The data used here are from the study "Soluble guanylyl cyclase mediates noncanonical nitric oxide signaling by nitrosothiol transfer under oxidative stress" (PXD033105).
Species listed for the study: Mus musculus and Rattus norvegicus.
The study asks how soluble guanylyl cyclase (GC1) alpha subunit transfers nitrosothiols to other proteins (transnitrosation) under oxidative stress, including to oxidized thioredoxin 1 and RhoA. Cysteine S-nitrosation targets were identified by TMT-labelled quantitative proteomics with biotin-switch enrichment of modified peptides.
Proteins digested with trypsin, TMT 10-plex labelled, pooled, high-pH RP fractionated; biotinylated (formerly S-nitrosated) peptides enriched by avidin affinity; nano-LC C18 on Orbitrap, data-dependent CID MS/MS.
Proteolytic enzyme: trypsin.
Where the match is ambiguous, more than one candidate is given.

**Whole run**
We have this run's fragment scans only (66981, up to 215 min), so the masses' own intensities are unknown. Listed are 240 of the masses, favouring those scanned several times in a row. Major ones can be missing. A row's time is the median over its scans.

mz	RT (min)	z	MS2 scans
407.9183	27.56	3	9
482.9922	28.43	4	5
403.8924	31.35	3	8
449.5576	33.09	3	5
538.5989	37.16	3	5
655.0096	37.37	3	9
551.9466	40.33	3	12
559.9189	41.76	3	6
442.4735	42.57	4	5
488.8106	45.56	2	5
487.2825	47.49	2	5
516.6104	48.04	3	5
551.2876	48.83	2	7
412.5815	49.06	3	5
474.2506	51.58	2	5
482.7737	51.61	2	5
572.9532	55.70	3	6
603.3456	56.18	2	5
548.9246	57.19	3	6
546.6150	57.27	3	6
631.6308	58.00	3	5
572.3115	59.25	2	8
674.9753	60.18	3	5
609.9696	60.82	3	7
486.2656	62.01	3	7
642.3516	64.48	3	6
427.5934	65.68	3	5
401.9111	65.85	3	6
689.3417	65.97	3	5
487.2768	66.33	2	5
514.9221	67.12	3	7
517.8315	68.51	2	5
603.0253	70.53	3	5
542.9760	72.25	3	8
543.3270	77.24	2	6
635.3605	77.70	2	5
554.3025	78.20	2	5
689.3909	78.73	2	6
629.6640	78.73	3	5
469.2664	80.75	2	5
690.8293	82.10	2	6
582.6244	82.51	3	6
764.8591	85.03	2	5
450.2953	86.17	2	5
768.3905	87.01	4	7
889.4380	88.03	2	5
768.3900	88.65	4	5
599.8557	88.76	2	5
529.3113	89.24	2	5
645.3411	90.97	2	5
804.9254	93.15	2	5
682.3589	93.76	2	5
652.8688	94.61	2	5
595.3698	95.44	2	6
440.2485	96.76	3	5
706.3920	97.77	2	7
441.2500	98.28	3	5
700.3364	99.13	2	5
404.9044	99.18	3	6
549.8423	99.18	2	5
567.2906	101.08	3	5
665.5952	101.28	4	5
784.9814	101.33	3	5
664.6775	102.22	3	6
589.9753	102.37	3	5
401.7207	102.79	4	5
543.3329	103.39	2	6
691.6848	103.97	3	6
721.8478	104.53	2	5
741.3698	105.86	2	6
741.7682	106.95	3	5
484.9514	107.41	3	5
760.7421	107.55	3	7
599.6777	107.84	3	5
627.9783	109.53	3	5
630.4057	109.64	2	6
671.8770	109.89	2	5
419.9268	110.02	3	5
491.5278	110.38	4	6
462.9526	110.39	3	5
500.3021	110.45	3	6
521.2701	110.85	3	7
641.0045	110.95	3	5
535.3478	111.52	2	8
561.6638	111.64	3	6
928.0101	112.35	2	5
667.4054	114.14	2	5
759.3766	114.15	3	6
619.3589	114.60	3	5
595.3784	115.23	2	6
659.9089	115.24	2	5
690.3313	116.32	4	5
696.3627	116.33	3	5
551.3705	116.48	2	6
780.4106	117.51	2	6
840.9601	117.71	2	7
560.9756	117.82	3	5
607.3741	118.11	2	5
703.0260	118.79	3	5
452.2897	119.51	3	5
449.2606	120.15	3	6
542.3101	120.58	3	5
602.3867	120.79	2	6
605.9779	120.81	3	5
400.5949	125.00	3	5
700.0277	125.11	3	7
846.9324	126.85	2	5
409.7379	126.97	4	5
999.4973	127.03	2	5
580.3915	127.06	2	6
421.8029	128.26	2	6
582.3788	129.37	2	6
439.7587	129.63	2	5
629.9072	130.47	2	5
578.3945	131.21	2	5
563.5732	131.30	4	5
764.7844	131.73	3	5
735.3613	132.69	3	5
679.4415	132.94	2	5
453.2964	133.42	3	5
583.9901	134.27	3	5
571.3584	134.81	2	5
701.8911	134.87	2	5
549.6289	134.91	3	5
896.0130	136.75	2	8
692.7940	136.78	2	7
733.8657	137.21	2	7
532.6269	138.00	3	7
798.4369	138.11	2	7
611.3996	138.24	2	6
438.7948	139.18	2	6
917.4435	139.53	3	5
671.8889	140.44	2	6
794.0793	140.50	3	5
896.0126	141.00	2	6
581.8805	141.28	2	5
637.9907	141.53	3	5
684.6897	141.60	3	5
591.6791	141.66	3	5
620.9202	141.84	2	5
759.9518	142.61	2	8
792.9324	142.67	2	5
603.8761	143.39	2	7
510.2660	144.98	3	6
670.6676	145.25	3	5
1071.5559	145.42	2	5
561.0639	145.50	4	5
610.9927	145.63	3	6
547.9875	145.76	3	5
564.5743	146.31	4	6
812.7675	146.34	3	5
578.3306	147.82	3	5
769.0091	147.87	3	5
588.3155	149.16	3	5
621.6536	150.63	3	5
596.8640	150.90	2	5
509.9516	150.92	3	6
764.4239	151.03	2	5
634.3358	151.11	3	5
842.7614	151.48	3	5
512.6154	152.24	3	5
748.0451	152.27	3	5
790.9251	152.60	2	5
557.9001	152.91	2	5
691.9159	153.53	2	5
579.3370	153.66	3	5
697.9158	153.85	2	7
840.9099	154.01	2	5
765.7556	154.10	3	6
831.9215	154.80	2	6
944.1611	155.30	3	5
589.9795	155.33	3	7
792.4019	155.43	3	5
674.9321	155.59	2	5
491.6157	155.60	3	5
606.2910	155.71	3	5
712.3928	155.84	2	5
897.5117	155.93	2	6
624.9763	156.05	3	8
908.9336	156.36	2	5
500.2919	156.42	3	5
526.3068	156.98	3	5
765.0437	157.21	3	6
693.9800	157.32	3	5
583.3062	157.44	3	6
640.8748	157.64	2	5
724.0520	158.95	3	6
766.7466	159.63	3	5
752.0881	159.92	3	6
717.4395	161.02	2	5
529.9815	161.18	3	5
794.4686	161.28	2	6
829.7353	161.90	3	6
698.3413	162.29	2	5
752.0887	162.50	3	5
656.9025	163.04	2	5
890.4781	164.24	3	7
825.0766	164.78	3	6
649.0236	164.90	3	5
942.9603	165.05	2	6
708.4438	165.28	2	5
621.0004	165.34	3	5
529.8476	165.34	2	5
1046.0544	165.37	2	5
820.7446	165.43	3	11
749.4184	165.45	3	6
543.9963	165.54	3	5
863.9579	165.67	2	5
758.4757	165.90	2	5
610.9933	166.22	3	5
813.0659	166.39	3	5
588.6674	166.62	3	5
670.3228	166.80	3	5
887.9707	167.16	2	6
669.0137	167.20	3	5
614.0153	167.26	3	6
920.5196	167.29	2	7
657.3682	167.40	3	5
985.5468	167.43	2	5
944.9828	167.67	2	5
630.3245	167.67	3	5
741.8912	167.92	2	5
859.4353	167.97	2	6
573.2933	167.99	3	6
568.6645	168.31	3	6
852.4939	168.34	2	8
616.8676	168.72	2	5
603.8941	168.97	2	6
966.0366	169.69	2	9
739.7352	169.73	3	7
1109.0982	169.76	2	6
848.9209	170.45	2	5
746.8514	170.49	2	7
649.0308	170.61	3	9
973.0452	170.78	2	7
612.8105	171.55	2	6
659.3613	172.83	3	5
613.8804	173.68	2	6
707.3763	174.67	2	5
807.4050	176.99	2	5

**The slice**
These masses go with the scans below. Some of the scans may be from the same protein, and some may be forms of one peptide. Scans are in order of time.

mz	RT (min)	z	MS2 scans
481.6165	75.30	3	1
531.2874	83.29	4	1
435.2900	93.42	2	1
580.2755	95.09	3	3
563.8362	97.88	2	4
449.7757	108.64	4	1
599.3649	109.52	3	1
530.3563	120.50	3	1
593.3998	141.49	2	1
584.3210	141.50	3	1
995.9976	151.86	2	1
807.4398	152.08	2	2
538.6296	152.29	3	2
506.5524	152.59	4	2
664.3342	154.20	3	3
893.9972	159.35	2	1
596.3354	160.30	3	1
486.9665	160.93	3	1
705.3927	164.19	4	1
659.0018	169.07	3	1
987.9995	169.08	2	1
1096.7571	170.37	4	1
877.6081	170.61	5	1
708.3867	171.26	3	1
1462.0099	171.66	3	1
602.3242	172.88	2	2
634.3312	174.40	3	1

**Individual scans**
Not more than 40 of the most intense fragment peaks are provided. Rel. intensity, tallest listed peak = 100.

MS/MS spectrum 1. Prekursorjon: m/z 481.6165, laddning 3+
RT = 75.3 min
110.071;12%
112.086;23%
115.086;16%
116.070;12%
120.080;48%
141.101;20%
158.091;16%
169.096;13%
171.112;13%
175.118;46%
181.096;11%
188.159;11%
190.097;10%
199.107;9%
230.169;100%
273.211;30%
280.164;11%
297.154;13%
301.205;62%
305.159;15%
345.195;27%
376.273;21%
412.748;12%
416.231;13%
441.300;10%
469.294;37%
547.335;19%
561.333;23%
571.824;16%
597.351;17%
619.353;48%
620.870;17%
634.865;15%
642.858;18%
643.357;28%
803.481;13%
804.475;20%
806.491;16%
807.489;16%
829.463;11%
Leading candidate: [TMT6plex]-APAQARPTVFR (0.99)
Source protein: 5'-AMP-activated protein kinase subunit beta-1 (Prkab1, P80386, Rattus norvegicus)
Marked peaks: 230.169 = cleaved tag; 301.205 = b1; 619.353 = y5; 120.080 = immonium F; 175.118 = y1; 469.294 = b3; 273.211 = a1; 561.333 = b9++; 112.086 = immonium R-NH3; 141.101 = internal PA-CO; 597.351 = b4; 158.091 = y1-NH3; 571.824 = y10++; 305.159 = y2-NH3; 634.865 = b10++; 169.096 = internal PA; 297.154 = internal PAQ; 171.112 = internal PT-CO; 412.748 = b6++; 181.096 = internal PT-H2O; 829.463 = y7-NH3; 441.300 = a3; 199.107 = internal PT

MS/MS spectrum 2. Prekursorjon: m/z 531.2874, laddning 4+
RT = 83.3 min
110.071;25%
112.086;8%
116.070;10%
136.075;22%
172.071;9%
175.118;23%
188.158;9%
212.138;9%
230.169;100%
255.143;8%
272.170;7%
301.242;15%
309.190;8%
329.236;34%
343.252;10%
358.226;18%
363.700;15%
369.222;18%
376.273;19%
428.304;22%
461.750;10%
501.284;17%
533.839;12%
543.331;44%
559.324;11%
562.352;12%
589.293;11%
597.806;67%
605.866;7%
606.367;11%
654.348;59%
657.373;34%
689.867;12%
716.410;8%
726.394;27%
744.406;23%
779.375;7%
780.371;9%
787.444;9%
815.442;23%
Leading candidate: [TMT6plex]-VVDNSALGNTPYHRPPR (0.99)
Source protein: Large ribosomal subunit protein uL14m (Mrpl14, Q7M0E7, Rattus norvegicus)
Marked peaks: 230.169 = cleaved tag; 597.806 = y10++; 654.348 = y11++; 543.331 = b3; 657.373 = b4; 329.236 = b1; 726.394 = b5-H2O; 110.071 = immonium H; 175.118 = y1; 815.442 = b6; 744.406 = b5; 428.304 = b2; 136.075 = immonium Y; 369.222 = y3; 301.242 = a1; 689.867 = y12++; 589.293 = y10-NH3++; 461.750 = y7++; 787.444 = a6; 172.071 = internal GN; 255.143 = y2-NH3; 112.086 = immonium R-NH3; 716.410 = a5; 272.170 = y2

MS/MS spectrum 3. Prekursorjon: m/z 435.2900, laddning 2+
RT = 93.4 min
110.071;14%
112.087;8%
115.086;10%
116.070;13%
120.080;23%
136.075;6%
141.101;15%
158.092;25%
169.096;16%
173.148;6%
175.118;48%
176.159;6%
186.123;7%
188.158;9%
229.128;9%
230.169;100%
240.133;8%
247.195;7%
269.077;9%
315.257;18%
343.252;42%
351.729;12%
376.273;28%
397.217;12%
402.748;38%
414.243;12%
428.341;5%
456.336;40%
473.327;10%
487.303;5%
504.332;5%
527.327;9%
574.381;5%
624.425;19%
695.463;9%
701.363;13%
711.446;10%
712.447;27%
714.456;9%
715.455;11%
Leading candidate: unassigned

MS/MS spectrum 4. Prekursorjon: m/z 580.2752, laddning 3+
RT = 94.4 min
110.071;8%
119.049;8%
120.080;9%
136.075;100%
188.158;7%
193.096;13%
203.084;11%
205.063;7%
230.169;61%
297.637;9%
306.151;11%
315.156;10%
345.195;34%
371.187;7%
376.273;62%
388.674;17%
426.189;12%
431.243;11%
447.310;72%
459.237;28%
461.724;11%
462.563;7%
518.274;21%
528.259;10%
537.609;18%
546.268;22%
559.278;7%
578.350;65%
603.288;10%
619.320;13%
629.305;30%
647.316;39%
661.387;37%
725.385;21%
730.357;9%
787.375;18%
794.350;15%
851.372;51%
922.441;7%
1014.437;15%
Leading candidate: [TMT6plex]-DNSTM[Oxidation]GYM[Oxidation]MAK[TMT6plex] (0.95)
Source protein: Heat shock protein HSP 90-beta (Hsp90ab1, P34058, Rattus norvegicus)
Marked peaks: 136.075 = immonium Y; 447.310 = y2; 578.350 = y3; 376.273 = y1; 230.169 = cleaved tag; 851.372 = b6; 647.316 = b4; 661.387 = y4-CH4SO; 345.195 = b1; 629.305 = b4-H2O; 459.237 = b2; 546.268 = b3; 725.385 = y4; 518.274 = a3; 787.375 = b6-CH4SO; 794.350 = b5; 1014.437 = b7; 619.320 = a4; 203.084 = internal MA; 431.243 = a2; 528.259 = b3-H2O; 730.357 = b5-CH4SO; 205.063 = internal M[Oxidation]G

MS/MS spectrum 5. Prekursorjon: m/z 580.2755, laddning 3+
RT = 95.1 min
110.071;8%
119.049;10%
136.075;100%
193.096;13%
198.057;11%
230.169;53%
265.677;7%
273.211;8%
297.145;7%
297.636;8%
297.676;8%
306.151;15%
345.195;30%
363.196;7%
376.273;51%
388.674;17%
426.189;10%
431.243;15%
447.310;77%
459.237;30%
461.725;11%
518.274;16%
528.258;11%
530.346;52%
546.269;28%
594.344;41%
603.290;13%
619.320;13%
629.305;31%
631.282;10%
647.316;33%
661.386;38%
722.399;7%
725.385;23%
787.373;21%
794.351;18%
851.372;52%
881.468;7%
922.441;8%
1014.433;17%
Same precursor as scan 4. A modification may sit on another residue here, which would move the fragments between the two sites. The peaks in common include that scan's b3, b4, b5, b6, b7, y1, y2 and y4.
Leading candidate: [TMT6plex]-DNSTM[Oxidation]GYMM[Oxidation]AK[TMT6plex] (0.99)
Source protein: Heat shock protein HSP 90-beta (Hsp90ab1, P34058, Rattus norvegicus)
Marked peaks: 136.075 = immonium Y; 447.310 = y2; 230.169 = cleaved tag; 851.372 = b6; 530.346 = y3-CH4SO; 376.273 = y1; 594.344 = y3; 661.386 = y4-CH4SO; 647.316 = b4; 629.305 = b4-H2O; 459.237 = b2; 345.195 = b1; 546.269 = b3; 725.385 = y4; 787.373 = b6-CH4SO; 794.351 = b5; 1014.433 = b7; 518.274 = a3; 431.243 = a2; 619.320 = a4; 528.258 = b3-H2O; 297.676 = y3++; 363.196 = y4++; 265.677 = y3-CH4SO++; 881.468 = y6-CH4SO

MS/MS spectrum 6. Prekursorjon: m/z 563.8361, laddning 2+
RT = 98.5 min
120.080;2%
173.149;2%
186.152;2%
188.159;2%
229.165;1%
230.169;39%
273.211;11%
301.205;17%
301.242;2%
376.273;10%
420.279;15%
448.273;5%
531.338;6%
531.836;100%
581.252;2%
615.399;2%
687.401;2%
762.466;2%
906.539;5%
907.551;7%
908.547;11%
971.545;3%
Leading candidate: none found

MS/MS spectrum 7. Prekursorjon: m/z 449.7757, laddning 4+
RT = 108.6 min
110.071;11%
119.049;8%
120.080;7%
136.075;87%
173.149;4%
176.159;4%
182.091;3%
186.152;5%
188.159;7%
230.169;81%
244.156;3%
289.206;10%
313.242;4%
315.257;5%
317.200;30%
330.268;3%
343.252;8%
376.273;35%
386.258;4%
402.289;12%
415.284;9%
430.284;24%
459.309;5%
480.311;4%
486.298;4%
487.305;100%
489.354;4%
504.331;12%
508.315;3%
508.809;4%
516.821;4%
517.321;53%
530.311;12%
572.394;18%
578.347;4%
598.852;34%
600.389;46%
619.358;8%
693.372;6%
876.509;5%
Leading candidate: [TMT6plex]-SLGLYGK[TMT6plex]DQK[TMT6plex] (0.99)
Source protein: Glutathione S-transferase P (Gstp1, P04906, Rattus norvegicus)
Marked peaks: 487.305 = b3; 136.075 = immonium Y; 230.169 = cleaved tag; 517.321 = y5++; 600.389 = b4; 376.273 = y1; 598.852 = y6++; 317.200 = b1; 430.284 = b2; 572.394 = a4; 402.289 = a2; 504.331 = y2; 530.311 = internal GK[TMT6plex]D; 289.206 = a1; 415.284 = internal GK[TMT6plex]; 619.358 = y3; 693.372 = internal YGK[TMT6plex]D; 459.309 = a3; 508.809 = y5-NH3++; 578.347 = internal YGK[TMT6plex]; 508.315 = y5-H2O++; 244.156 = y2-NH3++

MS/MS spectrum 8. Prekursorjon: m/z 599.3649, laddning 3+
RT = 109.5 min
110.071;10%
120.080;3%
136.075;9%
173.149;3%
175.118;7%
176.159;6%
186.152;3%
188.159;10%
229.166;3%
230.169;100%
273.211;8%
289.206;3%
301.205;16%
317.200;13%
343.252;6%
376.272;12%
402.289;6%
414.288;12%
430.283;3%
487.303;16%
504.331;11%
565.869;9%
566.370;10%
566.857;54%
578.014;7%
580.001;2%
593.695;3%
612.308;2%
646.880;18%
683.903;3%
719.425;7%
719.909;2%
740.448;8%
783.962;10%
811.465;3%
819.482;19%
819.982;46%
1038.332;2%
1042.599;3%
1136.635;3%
Same neutral mass as scan 7, in a different charge state. Recurring here: scan 7's b1, b2, b3, y1 and y2.
Leading candidate: [TMT6plex]-SLGLYGK[TMT6plex]DQK[TMT6plex] (0.99)
Source protein: Glutathione S-transferase P (Gstp1, P04906, Rattus norvegicus)
Marked peaks: 230.169 = cleaved tag; 646.880 = b8++; 487.303 = b3; 317.200 = b1; 376.272 = y1; 504.331 = y2; 136.075 = immonium Y; 740.448 = y9++; 402.289 = a2; 289.206 = a1; 430.283 = b2; 683.903 = y8++

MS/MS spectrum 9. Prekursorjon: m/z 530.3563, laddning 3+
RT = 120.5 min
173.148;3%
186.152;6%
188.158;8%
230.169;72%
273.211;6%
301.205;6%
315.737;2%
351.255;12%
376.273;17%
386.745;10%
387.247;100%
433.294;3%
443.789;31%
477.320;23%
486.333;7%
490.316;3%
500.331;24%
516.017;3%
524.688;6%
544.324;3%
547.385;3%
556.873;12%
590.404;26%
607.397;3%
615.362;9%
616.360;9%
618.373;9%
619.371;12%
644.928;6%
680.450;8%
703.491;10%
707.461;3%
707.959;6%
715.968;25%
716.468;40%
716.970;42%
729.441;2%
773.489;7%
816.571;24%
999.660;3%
Leading candidate: [TMT6plex]-AK[TMT6plex]DLIITK[TMT6plex] (0.99)
Source protein: Branched-chain-amino-acid aminotransferase, cytosolic (Bcat1, P54690, Rattus norvegicus)
Marked peaks: 387.247 = b3++; 230.169 = cleaved tag; 443.789 = b4++; 590.404 = y3; 816.571 = y5; 500.331 = b5++; 477.320 = y2; 376.273 = y1; 556.873 = b6++; 703.491 = y4; 773.489 = b3; 301.205 = b1; 273.211 = a1; 644.928 = y7++; 999.660 = b5; 607.397 = b7++

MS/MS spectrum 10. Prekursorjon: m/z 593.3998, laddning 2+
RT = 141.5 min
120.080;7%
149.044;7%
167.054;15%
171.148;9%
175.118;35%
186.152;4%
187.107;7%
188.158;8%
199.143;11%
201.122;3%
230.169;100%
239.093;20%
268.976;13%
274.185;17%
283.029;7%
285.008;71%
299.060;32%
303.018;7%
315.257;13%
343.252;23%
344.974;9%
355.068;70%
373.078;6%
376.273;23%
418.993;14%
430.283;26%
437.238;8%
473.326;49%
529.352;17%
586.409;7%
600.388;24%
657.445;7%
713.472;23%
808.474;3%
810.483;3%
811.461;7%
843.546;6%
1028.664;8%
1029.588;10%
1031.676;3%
Leading candidate: [TMT6plex]-LSVAIPK[TMT6plex] (0.99)
Source protein: tRNA selenocysteine 1-associated protein 1 (Trnau1ap, Q9QZI7, Rattus norvegicus)
Marked peaks: 230.169 = cleaved tag; 473.326 = y2; 430.283 = b2; 600.388 = b4; 713.472 = b5; 376.273 = y1; 343.252 = b1; 529.352 = b3; 315.257 = a1; 657.445 = y4; 586.409 = y3; 843.546 = y6

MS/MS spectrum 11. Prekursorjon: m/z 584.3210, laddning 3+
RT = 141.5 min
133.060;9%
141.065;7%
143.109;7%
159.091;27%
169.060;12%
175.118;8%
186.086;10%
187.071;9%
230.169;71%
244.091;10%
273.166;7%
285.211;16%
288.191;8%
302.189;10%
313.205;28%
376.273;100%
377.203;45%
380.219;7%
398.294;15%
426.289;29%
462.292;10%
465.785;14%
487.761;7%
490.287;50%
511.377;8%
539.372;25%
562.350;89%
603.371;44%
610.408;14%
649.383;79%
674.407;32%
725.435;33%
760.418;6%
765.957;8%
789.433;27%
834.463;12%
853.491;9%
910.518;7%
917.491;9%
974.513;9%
Leading candidate: [TMT6plex]-M[Oxidation]LLADQGQSWK[TMT6plex] (0.99)
Source protein: Glutathione S-transferase P (Gstp1, P04906, Rattus norvegicus) (or a close relative)
Marked peaks: 376.273 = y1; 562.350 = y2; 649.383 = y3; 230.169 = cleaved tag; 490.287 = b2; 377.203 = b1; 603.371 = b3; 725.435 = b5-CH4SO; 674.407 = b4; 426.289 = b2-CH4SO; 159.091 = immonium W; 789.433 = b5; 539.372 = b3-CH4SO; 610.408 = b4-CH4SO; 834.463 = y5; 186.086 = internal QG; 244.091 = internal DQ; 462.292 = a2; 917.491 = b6; 187.071 = internal AD; 853.491 = b6-CH4SO; 974.513 = b7; 910.518 = b7-CH4SO; 380.219 = y4-H2O++; 273.166 = y2-NH3++; 760.418 = y4-NH3

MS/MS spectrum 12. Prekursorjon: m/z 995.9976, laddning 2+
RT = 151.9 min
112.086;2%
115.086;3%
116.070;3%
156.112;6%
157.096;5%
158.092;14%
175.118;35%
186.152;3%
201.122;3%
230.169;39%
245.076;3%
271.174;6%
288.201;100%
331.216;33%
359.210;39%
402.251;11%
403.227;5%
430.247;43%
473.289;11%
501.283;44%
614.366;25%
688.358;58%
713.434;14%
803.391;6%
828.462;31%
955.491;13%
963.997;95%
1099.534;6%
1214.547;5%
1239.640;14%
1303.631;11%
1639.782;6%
Leading candidate: [TMT6plex]-EAALVDM[Oxidation]VNDGVEDLR (0.99)
Source protein: Glutathione S-transferase P (Gstp1, P04906, Rattus norvegicus)
Marked peaks: 288.201 = y2; 963.997 = precursor-CH4SO++; 688.358 = y6; 501.283 = b3; 430.247 = b2; 230.169 = cleaved tag; 359.210 = b1; 175.118 = y1; 331.216 = a1; 828.462 = b6; 614.366 = b4; 158.092 = y1-NH3; 1239.640 = b10-CH4SO; 713.434 = b5; 402.251 = a2; 473.289 = a3; 1303.631 = b10; 271.174 = y2-NH3; 1639.782 = b14-CH4SO; 1099.534 = y10-CH4SO; 803.391 = y7; 403.227 = y3; 157.096 = internal GV; 245.076 = internal ED; 112.086 = immonium R-NH3

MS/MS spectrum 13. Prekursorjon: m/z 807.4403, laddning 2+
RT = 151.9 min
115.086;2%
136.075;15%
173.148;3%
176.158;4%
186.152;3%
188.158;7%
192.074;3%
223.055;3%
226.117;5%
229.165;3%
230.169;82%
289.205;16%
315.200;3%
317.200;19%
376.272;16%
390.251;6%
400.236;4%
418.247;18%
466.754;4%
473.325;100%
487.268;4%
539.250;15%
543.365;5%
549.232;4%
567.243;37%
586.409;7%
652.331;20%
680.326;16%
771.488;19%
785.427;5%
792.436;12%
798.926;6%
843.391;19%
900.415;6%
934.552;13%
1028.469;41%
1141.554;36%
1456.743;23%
Leading candidate: [TMT6plex]-STC[Methylthio]LYGQLPK[TMT6plex] (0.99)
Source protein: Glutathione S-transferase P (Gstp1, P04906, Rattus norvegicus)
Marked peaks: 473.325 = y2; 230.169 = cleaved tag; 1028.469 = b7; 567.243 = b3; 1141.554 = b8; 652.331 = a4; 317.200 = b1; 771.488 = y5; 843.391 = b5; 418.247 = b2; 376.272 = y1; 289.205 = a1; 680.326 = b4; 136.075 = immonium Y; 539.250 = a3; 934.552 = y6; 586.409 = y3; 390.251 = a2; 900.415 = b6; 798.926 = precursor-NH3++; 400.236 = b2-H2O; 549.232 = b3-H2O

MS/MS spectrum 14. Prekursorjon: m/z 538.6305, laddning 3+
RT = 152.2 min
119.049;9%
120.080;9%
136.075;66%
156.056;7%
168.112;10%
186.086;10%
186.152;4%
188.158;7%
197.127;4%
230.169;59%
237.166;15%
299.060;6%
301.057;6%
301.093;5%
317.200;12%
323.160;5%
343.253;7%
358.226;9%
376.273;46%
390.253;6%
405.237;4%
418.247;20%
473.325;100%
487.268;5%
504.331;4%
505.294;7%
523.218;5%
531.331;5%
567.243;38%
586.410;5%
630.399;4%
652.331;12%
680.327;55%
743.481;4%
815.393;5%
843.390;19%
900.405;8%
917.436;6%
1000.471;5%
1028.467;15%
The same neutral mass as scan 13, in a different charge state and at about the same time. Recurring here: that scan's b3, b4, b5, b6, b7, y1, y2 and y3.
Leading candidate: [TMT6plex]-STC[Methylthio]LYGQLPK[TMT6plex] (0.99)
Source protein: Glutathione S-transferase P (Gstp1, P04906, Rattus norvegicus)
Marked peaks: 473.325 = y2; 136.075 = immonium Y; 230.169 = cleaved tag; 680.327 = b4; 376.273 = y1; 567.243 = b3; 418.247 = b2; 843.390 = b5; 237.166 = y2++; 1028.467 = b7; 317.200 = b1; 652.331 = a4; 186.086 = internal GQ; 900.405 = b6; 390.253 = a2; 586.410 = y3; 815.393 = a5; 1000.471 = a7

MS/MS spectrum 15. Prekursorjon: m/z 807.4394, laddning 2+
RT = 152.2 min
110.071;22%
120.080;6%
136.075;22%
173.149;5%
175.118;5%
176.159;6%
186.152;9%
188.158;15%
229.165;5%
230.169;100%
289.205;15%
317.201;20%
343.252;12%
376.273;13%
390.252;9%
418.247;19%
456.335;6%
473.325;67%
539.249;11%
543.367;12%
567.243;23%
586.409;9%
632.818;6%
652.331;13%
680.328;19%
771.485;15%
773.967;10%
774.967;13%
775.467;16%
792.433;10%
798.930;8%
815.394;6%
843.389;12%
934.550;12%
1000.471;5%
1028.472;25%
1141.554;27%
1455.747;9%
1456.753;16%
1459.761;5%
Same precursor as scan 13 and at about the same time. Recurring here: scan 13's b5, b7, b8, y1, y2, y3, y5 and y6.
Leading candidate: [TMT6plex]-STC[Methylthio]LYGQLPK[TMT6plex] (0.99)
Source protein: Glutathione S-transferase P (Gstp1, P04906, Rattus norvegicus)
Marked peaks: 230.169 = cleaved tag; 473.325 = y2; 1141.554 = b8; 1028.472 = b7; 567.243 = b3; 136.075 = immonium Y; 317.201 = b1; 680.328 = b4; 418.247 = b2; 771.485 = y5; 289.205 = a1; 376.273 = y1; 652.331 = a4; 843.389 = b5; 934.550 = y6; 539.249 = a3; 586.409 = y3; 390.252 = a2; 798.930 = precursor-NH3++; 815.394 = a5; 1000.471 = a7

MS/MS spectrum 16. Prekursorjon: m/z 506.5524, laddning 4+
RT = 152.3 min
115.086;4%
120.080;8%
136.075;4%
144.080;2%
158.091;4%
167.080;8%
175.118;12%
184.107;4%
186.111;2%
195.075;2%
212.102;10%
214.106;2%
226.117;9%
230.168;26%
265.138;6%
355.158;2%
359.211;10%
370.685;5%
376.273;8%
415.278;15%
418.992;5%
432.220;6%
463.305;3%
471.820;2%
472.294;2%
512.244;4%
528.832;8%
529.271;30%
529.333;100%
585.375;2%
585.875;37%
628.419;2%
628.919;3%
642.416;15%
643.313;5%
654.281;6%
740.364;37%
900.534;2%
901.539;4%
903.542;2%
Leading candidate: [TMT6plex]-ELK[TMT6plex]IDIIPNPQER (0.99)
Source protein: Heat shock protein HSP 90-beta (Hsp90ab1, P34058, Rattus norvegicus)
Marked peaks: 529.333 = b5++; 740.364 = y6; 585.875 = b6++; 529.271 = y4; 230.168 = cleaved tag; 415.278 = b3++; 642.416 = b7++; 175.118 = y1; 359.211 = b1; 212.102 = internal PN; 226.117 = internal PQ; 432.220 = y3; 265.138 = y4++; 643.313 = y5; 370.685 = y6++; 512.244 = y4-NH3; 158.091 = y1-NH3; 184.107 = internal PN-CO; 463.305 = b4-NH3++; 472.294 = b2; 355.158 = internal PQE; 471.820 = b4++

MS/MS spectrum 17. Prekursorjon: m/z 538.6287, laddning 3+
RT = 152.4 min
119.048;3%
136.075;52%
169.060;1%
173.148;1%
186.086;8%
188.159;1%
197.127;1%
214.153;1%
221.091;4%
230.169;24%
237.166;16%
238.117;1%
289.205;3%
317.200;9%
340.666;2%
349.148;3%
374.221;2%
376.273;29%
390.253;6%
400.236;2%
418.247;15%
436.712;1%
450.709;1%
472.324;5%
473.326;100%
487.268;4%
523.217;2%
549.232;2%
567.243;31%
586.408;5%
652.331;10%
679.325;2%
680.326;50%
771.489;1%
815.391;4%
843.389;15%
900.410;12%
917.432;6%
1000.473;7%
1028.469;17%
Same neutral mass as scan 15, in a different charge state and at about the same time. Shared peaks include that scan's b3, b4, b5, b7, y1, y2, y3 and y5.
Leading candidate: [TMT6plex]-STC[Methylthio]LYGQLPK[TMT6plex] (0.99)
Source protein: Glutathione S-transferase P (Gstp1, P04906, Rattus norvegicus)
Marked peaks: 473.326 = y2; 136.075 = immonium Y; 680.326 = b4; 567.243 = b3; 376.273 = y1; 230.169 = cleaved tag; 1028.469 = b7; 237.166 = y2++; 418.247 = b2; 843.389 = b5; 900.410 = b6; 652.331 = a4; 317.200 = b1; 186.086 = internal GQ; 1000.473 = a7; 390.253 = a2; 586.408 = y3; 221.091 = internal YG; 815.391 = a5; 289.205 = a1; 349.148 = internal YGQ; 400.236 = b2-H2O; 549.232 = b3-H2O; 771.489 = y5

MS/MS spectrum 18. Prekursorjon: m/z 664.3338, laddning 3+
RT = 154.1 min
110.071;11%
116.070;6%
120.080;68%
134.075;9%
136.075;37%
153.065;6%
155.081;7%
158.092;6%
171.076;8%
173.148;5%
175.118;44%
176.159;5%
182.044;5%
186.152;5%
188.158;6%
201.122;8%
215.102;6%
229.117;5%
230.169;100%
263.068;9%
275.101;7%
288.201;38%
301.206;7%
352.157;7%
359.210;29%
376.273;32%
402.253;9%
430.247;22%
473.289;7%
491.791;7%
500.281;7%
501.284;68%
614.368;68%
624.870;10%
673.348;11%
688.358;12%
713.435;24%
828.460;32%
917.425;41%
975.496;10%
Same neutral mass as scan 12, at another charge, but 2 min later. Shared peaks include that scan's b2, b3, b4, b5, b6, y1, y2 and y6.
Leading candidate: [TMT6plex]-EAALVDM[Oxidation]VNDGVEDLR (0.99)
Source protein: Glutathione S-transferase P (Gstp1, P04906, Rattus norvegicus)
Marked peaks: 230.169 = cleaved tag; 501.284 = b3; 614.368 = b4; 175.118 = y1; 917.425 = y8; 288.201 = y2; 828.460 = b6; 359.210 = b1; 713.435 = b5; 430.247 = b2; 688.358 = y6; 975.496 = b7; 263.068 = internal DM[Oxidation]; 402.253 = a2; 201.122 = internal VE-CO; 473.289 = a3; 215.102 = internal VD; 158.092 = y1-NH3; 229.117 = internal VE

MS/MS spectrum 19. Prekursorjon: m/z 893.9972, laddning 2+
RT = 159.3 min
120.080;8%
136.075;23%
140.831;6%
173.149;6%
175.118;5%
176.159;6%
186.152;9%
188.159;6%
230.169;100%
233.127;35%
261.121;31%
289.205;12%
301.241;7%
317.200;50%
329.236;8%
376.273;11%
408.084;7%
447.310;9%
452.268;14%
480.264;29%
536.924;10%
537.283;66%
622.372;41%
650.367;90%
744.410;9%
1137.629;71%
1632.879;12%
Leading candidate: [TMT6plex]-SYGIPYIETSAK[TMT6plex] (0.99)
Source protein: GTPase HRas (Hras, P20171, Rattus norvegicus)
Marked peaks: 230.169 = cleaved tag; 650.367 = b4; 1137.629 = y8; 537.283 = b3; 317.200 = b1; 622.372 = a4; 233.127 = internal PY-CO; 261.121 = internal PY; 480.264 = b2; 136.075 = immonium Y; 452.268 = a2; 289.205 = a1; 376.273 = y1; 447.310 = y2

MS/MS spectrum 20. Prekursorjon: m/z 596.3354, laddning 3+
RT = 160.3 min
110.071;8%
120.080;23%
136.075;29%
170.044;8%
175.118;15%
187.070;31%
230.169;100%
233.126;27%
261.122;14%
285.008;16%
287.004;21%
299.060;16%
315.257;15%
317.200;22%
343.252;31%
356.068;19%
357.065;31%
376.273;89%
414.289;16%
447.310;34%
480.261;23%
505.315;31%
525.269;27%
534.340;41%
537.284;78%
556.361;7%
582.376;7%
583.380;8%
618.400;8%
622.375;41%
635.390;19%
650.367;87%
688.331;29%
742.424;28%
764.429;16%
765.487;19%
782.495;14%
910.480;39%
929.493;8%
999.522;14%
Same neutral mass as scan 19, in a different charge state. The peaks in common include scan 19's b1, b2, b3, b4, y1 and y2.
Leading candidate: [TMT6plex]-SYGIPYIETSAK[TMT6plex] (0.99)
Source protein: GTPase HRas (Hras, P20171, Rattus norvegicus)
Marked peaks: 230.169 = cleaved tag; 376.273 = y1; 650.367 = b4; 537.284 = b3; 622.375 = a4; 534.340 = y3; 910.480 = b6; 447.310 = y2; 136.075 = immonium Y; 233.126 = internal PY-CO; 480.261 = b2; 317.200 = b1; 635.390 = y4; 764.429 = y5; 261.122 = internal PY

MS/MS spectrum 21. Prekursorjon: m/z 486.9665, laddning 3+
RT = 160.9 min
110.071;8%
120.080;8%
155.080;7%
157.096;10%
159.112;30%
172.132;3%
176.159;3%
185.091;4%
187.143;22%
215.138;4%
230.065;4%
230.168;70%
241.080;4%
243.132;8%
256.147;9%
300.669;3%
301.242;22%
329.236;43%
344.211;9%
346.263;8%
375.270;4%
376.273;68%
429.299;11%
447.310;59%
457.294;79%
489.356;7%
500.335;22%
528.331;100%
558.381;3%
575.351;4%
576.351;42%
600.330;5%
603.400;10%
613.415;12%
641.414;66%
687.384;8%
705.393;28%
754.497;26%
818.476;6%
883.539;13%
Leading candidate: [TMT6plex]-NLALLEEAK[TMT6plex] (0.55) / [TMT6plex]-VQALLEEAK[TMT6plex] (0.45)
Another sequence also explains some of the peaks.
Source protein: Inositol 1,4,5-triphosphate receptor associated 1 (Irag1, Q9WUX5, Mus musculus), if the peptide is right
Marked peaks for the first candidate: 528.331 = b3; 457.294 = b2; 230.168 = cleaved tag; 376.273 = y1; 641.414 = b4; 447.310 = y2; 576.351 = y3; 705.393 = y4; 754.497 = b5; 500.335 = a3; 883.539 = b6; 613.415 = a4; 429.299 = a2; 344.211 = b1; 687.384 = y4-H2O; 243.132 = internal LE; 818.476 = y5; 215.138 = internal LE-CO

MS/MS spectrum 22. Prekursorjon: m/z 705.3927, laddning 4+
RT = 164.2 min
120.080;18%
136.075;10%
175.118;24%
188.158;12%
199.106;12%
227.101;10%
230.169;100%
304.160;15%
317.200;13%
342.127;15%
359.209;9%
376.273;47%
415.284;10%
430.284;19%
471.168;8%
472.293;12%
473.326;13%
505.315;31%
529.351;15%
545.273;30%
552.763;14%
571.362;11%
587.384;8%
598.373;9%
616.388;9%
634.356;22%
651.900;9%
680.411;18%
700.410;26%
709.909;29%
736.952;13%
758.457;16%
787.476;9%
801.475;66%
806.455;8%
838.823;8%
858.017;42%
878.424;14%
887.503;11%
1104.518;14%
Leading candidate: [TMT6plex]-SLVSVTK[TMT6plex]EGLELPEDEEEK[TMT6plex] (0.99)
Source protein: Heat shock protein HSP 90-beta (Hsp90ab1, P34058, Rattus norvegicus)
Marked peaks: 230.169 = cleaved tag; 801.475 = b11++; 376.273 = y1; 858.017 = b12++; 505.315 = y2; 634.356 = y3; 430.284 = b2; 680.411 = b9++; 529.351 = b3; 342.127 = internal PED; 552.763 = y7++; 878.424 = y5; 1104.518 = y7; 317.200 = b1; 736.952 = b10++; 199.106 = internal PE-CO; 227.101 = internal PE; 616.388 = b4; 651.900 = b8++; 598.373 = b4-H2O; 471.168 = internal PEDE; 587.384 = b7++

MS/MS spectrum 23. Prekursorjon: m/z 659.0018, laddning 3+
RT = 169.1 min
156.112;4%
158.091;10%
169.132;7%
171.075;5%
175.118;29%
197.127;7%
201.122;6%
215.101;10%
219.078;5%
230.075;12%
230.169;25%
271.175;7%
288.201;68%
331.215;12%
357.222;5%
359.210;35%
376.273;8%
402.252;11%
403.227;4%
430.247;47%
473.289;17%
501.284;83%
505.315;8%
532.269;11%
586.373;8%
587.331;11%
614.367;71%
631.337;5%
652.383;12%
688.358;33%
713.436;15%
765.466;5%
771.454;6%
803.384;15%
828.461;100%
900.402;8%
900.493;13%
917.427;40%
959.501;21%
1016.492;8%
Compared with scan 18, the neutral mass is about 16.00 Da lighter. Recurring here: that scan's b3, b4, b5, b6, y1, y2, y6 and y8. Moved by the same mass: that scan's b7 to 959.501.
Leading candidate: [TMT6plex]-EAALVDMVNDGVEDLR (0.99)
Source protein: Glutathione S-transferase P (Gstp1, P04906, Rattus norvegicus)
Marked peaks: 828.461 = b6; 501.284 = b3; 614.367 = b4; 288.201 = y2; 430.247 = b2; 917.427 = y8; 359.210 = b1; 688.358 = y6; 175.118 = y1; 230.169 = cleaved tag; 959.501 = b7; 473.289 = a3; 713.436 = b5; 803.384 = y7; 331.215 = a1; 230.075 = internal ND; 402.252 = a2; 532.269 = y4; 215.101 = internal VD; 158.091 = y1-NH3; 900.402 = y8-NH3; 1016.492 = y9; 586.373 = a4; 271.175 = y2-NH3; 631.337 = y5; 403.227 = y3

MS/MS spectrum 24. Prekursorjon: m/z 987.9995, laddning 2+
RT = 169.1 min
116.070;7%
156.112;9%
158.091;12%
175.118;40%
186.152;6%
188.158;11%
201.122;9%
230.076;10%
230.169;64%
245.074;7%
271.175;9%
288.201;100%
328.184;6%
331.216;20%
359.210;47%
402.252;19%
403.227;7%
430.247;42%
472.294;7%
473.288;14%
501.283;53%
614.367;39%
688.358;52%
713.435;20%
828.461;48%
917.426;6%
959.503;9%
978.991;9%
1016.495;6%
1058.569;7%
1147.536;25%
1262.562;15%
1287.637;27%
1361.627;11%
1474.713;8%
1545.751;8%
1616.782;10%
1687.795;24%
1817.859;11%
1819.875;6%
Same neutral mass as scan 23, in a different charge state and at about the same time. The peaks in common include that scan's b6, b7, y1, y2, y3, y6, y8 and y9.
Leading candidate: [TMT6plex]-EAALVDMVNDGVEDLR (0.99)
Source protein: Glutathione S-transferase P (Gstp1, P04906, Rattus norvegicus)
Marked peaks: 288.201 = y2; 230.169 = cleaved tag; 501.283 = b3; 688.358 = y6; 828.461 = b6; 359.210 = b1; 430.247 = b2; 175.118 = y1; 614.367 = b4; 1287.637 = b10; 1147.536 = y10; 1687.795 = b14; 713.435 = b5; 331.216 = a1; 402.252 = a2; 1262.562 = y11; 473.288 = a3; 158.091 = y1-NH3; 1361.627 = y12; 230.076 = internal ND; 1616.782 = y15; 959.503 = b7; 978.991 = precursor-H2O++; 271.175 = y2-NH3; 1545.751 = y14; 1474.713 = y13; 1058.569 = b8; 403.227 = y3; 245.074 = internal ED; 917.426 = y8; 328.184 = internal LVD; 1016.495 = y9

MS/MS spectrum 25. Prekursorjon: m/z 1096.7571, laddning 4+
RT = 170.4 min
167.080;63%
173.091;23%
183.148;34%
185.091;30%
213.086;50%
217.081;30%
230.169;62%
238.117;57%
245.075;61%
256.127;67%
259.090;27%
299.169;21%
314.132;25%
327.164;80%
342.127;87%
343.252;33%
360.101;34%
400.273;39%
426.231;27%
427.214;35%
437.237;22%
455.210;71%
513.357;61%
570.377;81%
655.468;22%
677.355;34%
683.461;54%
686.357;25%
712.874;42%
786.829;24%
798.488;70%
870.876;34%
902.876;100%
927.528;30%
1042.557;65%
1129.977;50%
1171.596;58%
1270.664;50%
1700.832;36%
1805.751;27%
Leading candidate: [TMT6plex]-LGLGIDEDEVTAEEPSAAVPDEIPPLEGDEDASRM[Oxidation]EEVD (0.90)
Source protein: Heat shock protein HSP 90-beta (Hsp90ab1, P34058, Rattus norvegicus)
Marked peaks: 902.876 = y16++; 342.127 = internal PDE; 570.377 = b4; 327.164 = internal PSAA; 455.210 = internal PDEI; 798.488 = b6; 256.127 = internal PSA; 1042.557 = b8; 230.169 = cleaved tag; 513.357 = b3; 1171.596 = b9; 238.117 = internal PSA-H2O; 683.461 = b5; 1129.977 = y20++; 1270.664 = b10; 400.273 = b2; 1700.832 = b14; 360.101 = internal DED; 870.876 = y16-CH4SO++; 343.252 = b1; 927.528 = b7; 426.231 = internal PSAAV; 314.132 = internal EPS; 655.468 = a5; 437.237 = internal EIPP

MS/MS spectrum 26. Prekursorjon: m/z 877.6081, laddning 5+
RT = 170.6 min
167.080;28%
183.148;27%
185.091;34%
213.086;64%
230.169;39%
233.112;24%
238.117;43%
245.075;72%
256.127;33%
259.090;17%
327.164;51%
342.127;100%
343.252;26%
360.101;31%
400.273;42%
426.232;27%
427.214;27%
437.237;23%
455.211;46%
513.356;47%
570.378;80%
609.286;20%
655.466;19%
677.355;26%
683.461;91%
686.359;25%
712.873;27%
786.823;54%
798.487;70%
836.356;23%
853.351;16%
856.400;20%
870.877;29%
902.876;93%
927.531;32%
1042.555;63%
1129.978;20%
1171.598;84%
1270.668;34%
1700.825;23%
Same neutral mass as scan 25, in a different charge state and at about the same time. Shared peaks include scan 25's b6, b7, b8, b9, b10, b14, y16++ and y20++.
Leading candidate: [TMT6plex]-LGLGIDEDEVTAEEPSAAVPDEIPPLEGDEDASRM[Oxidation]EEVD (0.90)
Source protein: Heat shock protein HSP 90-beta (Hsp90ab1, P34058, Rattus norvegicus)
Marked peaks: 342.127 = internal PDE; 902.876 = y16++; 683.461 = b5; 1171.598 = b9; 570.378 = b4; 245.075 = internal DE; 798.487 = b6; 213.086 = internal PD; 1042.555 = b8; 327.164 = internal PSAA; 513.356 = b3; 455.211 = internal PDEI; 238.117 = internal PSA-H2O; 400.273 = b2; 230.169 = cleaved tag; 1270.668 = b10; 185.091 = internal PS; 256.127 = internal PSA; 927.531 = b7; 360.101 = internal DED; 870.877 = y16-CH4SO++; 167.080 = internal PS-H2O; 426.232 = internal PSAAV; 343.252 = b1; 233.112 = y2; 437.237 = internal EIPP; 1700.825 = b14; 1129.978 = y20++; 609.286 = internal PPLEGD; 655.466 = a5; 259.090 = internal EE

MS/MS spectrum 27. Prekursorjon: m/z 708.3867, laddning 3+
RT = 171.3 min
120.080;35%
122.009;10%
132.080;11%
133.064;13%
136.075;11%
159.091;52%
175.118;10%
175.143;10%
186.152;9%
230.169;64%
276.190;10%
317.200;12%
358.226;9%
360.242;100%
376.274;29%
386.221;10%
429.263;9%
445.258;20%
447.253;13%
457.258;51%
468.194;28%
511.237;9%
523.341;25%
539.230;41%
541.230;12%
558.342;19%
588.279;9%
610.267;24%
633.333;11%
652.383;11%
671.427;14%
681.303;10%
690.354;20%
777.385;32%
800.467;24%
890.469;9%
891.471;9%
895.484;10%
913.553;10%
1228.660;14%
Leading candidate: [TMT6plex]-QSILELGEEWGEFK[TMT6plex] (0.90)
Source protein: Branched-chain-amino-acid aminotransferase, cytosolic (Bcat1, P54690, Rattus norvegicus)
Marked peaks: 230.169 = cleaved tag; 159.091 = immonium W; 120.080 = immonium F; 376.274 = y1; 523.341 = y2; 800.467 = b5; 445.258 = b2; 558.342 = b3; 1228.660 = b9; 671.427 = b4; 652.383 = y3; 895.484 = y5; 913.553 = b6; 358.226 = b1

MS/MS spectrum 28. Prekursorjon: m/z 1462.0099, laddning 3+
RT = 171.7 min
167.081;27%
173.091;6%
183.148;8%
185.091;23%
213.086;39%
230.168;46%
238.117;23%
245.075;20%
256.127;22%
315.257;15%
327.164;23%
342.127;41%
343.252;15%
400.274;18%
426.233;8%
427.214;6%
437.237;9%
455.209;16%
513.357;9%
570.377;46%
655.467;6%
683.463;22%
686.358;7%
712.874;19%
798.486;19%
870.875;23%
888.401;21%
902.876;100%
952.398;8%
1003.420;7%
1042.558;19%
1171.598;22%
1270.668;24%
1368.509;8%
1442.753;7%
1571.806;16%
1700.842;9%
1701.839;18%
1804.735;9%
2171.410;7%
The same neutral mass as scan 26, in a different charge state. The peaks in common include that scan's b4, b5, b6, b8, b9, b10, b14 and y16++.
Leading candidate: [TMT6plex]-LGLGIDEDEVTAEEPSAAVPDEIPPLEGDEDASRM[Oxidation]EEVD (0.90)
Source protein: Heat shock protein HSP 90-beta (Hsp90ab1, P34058, Rattus norvegicus)
Marked peaks: 902.876 = y16++; 230.168 = cleaved tag; 570.377 = b4; 342.127 = internal PDE; 213.086 = internal PD; 167.081 = internal PS-H2O; 1270.668 = b10; 238.117 = internal PSA-H2O; 870.875 = y16-CH4SO++; 185.091 = internal PS; 327.164 = internal PSAA; 1171.598 = b9; 683.463 = b5; 256.127 = internal PSA; 888.401 = y8-CH4SO; 245.075 = internal DE; 798.486 = b6; 1042.558 = b8; 1701.839 = b14 13C; 400.274 = b2; 455.209 = internal PDEI; 1571.806 = b13; 315.257 = a1; 343.252 = b1; 513.357 = b3; 437.237 = internal EIPP; 1700.842 = b14; 1804.735 = y16; 426.233 = internal PSAAV; 1368.509 = y12; 952.398 = y8; 1442.753 = b12; 1003.420 = y9-CH4SO; 173.091 = internal TA; 655.467 = a5

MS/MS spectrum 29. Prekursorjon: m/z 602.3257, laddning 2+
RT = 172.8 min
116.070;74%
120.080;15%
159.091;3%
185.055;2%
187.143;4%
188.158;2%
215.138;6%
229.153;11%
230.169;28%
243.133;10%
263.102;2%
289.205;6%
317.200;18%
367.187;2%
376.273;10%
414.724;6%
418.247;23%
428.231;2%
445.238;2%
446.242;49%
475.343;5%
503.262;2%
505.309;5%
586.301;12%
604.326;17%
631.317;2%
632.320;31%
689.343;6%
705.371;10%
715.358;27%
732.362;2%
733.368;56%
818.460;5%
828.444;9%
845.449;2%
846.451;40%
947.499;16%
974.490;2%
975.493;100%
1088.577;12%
Leading candidate: [TMT6plex]-SEWTLELP (0.99)
Source protein: Branched-chain-amino-acid aminotransferase, cytosolic (Bcat1, P54690, Rattus norvegicus)
Marked peaks: 975.493 = b6; 116.070 = y1; 733.368 = b4; 446.242 = b2; 846.451 = b5; 632.320 = b3; 230.169 = cleaved tag; 715.358 = b4-H2O; 418.247 = a2; 317.200 = b1; 604.326 = a3; 947.499 = a6; 1088.577 = b7; 229.153 = y2; 243.133 = internal LE; 705.371 = a4; 828.444 = b5-H2O; 289.205 = a1; 215.138 = internal TL; 818.460 = a5; 187.143 = internal TL-CO; 159.091 = immonium W; 428.231 = b2-H2O

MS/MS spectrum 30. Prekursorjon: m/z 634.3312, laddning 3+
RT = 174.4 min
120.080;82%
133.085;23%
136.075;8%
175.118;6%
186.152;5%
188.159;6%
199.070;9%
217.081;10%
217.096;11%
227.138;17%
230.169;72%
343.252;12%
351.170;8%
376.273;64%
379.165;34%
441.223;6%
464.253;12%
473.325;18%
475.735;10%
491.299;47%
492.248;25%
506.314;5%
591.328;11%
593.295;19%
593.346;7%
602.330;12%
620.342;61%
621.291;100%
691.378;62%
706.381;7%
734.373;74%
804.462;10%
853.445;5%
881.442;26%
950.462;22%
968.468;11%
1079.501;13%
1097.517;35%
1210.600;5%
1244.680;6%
Leading candidate: [TMT6plex]-C[Methylthio]LELFSELAEDK[TMT6plex] (0.99)
Source protein: Heat shock protein HSP 90-beta (Hsp90ab1, P34058, Rattus norvegicus)
Marked peaks: 621.291 = b3; 120.080 = immonium F; 734.373 = b4; 230.169 = cleaved tag; 376.273 = y1; 691.378 = y4; 620.342 = y3; 491.299 = y2; 1097.517 = b7; 379.165 = b1; 881.442 = b5; 492.248 = b2; 950.462 = b6-H2O; 593.295 = a3; 1079.501 = b7-H2O; 602.330 = y3-H2O; 464.253 = a2; 968.468 = b6; 804.462 = y5; 217.081 = internal SE; 199.070 = internal SE-H2O; 351.170 = a1; 706.381 = a4; 1210.600 = b8; 853.445 = a5

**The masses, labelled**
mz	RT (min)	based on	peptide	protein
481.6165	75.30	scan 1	[TMT6plex]-APAQARPTVFR	Prkab1
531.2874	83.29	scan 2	[TMT6plex]-VVDNSALGNTPYHRPPR	Mrpl14
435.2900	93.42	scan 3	unknown	-
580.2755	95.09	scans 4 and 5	[TMT6plex]-DNSTM[Oxidation]GYMM[Oxidation]AK[TMT6plex]	Hsp90ab1
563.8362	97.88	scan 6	unknown	-
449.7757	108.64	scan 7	[TMT6plex]-SLGLYGK[TMT6plex]DQK[TMT6plex]	Gstp1
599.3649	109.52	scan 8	[TMT6plex]-SLGLYGK[TMT6plex]DQK[TMT6plex]	Gstp1
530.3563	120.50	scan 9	[TMT6plex]-AK[TMT6plex]DLIITK[TMT6plex]	Bcat1
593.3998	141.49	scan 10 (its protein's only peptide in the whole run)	[TMT6plex]-LSVAIPK[TMT6plex]	Trnau1ap (rests on one peptide)
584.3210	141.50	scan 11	[TMT6plex]-M[Oxidation]LLADQGQSWK[TMT6plex]	Gstp1 (or a close relative)
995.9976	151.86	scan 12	[TMT6plex]-EAALVDM[Oxidation]VNDGVEDLR	Gstp1
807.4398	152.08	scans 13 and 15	[TMT6plex]-STC[Methylthio]LYGQLPK[TMT6plex]	Gstp1
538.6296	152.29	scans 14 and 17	[TMT6plex]-STC[Methylthio]LYGQLPK[TMT6plex]	Gstp1
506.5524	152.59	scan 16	[TMT6plex]-ELK[TMT6plex]IDIIPNPQER	Hsp90ab1
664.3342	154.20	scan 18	[TMT6plex]-EAALVDM[Oxidation]VNDGVEDLR	Gstp1
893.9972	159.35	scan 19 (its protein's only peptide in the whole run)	[TMT6plex]-SYGIPYIETSAK[TMT6plex]	Hras (rests on one peptide)
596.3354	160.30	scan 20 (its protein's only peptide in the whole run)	[TMT6plex]-SYGIPYIETSAK[TMT6plex]	Hras (rests on one peptide)
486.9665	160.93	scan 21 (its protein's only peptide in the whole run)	[TMT6plex]-NLALLEEAK[TMT6plex] (uncertain)	Irag1, if the peptide is right (rests on one peptide)
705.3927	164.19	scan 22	[TMT6plex]-SLVSVTK[TMT6plex]EGLELPEDEEEK[TMT6plex]	Hsp90ab1
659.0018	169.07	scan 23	[TMT6plex]-EAALVDMVNDGVEDLR	Gstp1
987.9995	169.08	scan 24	[TMT6plex]-EAALVDMVNDGVEDLR	Gstp1
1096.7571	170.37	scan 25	[TMT6plex]-LGLGIDEDEVTAEEPSAAVPDEIPPLEGDEDASRM[Oxidation]EEVD	Hsp90ab1
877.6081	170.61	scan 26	[TMT6plex]-LGLGIDEDEVTAEEPSAAVPDEIPPLEGDEDASRM[Oxidation]EEVD	Hsp90ab1
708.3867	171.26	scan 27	[TMT6plex]-QSILELGEEWGEFK[TMT6plex]	Bcat1
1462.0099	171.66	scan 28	[TMT6plex]-LGLGIDEDEVTAEEPSAAVPDEIPPLEGDEDASRM[Oxidation]EEVD	Hsp90ab1
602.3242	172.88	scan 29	[TMT6plex]-SEWTLELP	Bcat1
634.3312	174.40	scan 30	[TMT6plex]-C[Methylthio]LELFSELAEDK[TMT6plex]	Hsp90ab1

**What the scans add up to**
- Scans 4, 5, 16, 22, 25, 26, 28 and 30: 5 peptides of Heat shock protein HSP 90-beta (Hsp90ab1, P34058, Rattus norvegicus). These scans cover residues 70-82, 412-423, 532-550, 613-623 and 686-724 of its 724 residues.
- Scans 7, 8, 11, 12, 13, 14, 15, 17, 18, 23 and 24: 4 peptides of Glutathione S-transferase P (Gstp1, P04906, Rattus norvegicus). These scans cover residues 20-30, 46-55 and 76-101 of its 210 residues. 1 of the peptides could also come from a close relative.
- Scans 9, 27 and 29: 3 peptides of Branched-chain-amino-acid aminotransferase, cytosolic (Bcat1, P54690, Rattus norvegicus). These scans cover residues 52-59, 317-330 and 404-411 of its 411 residues.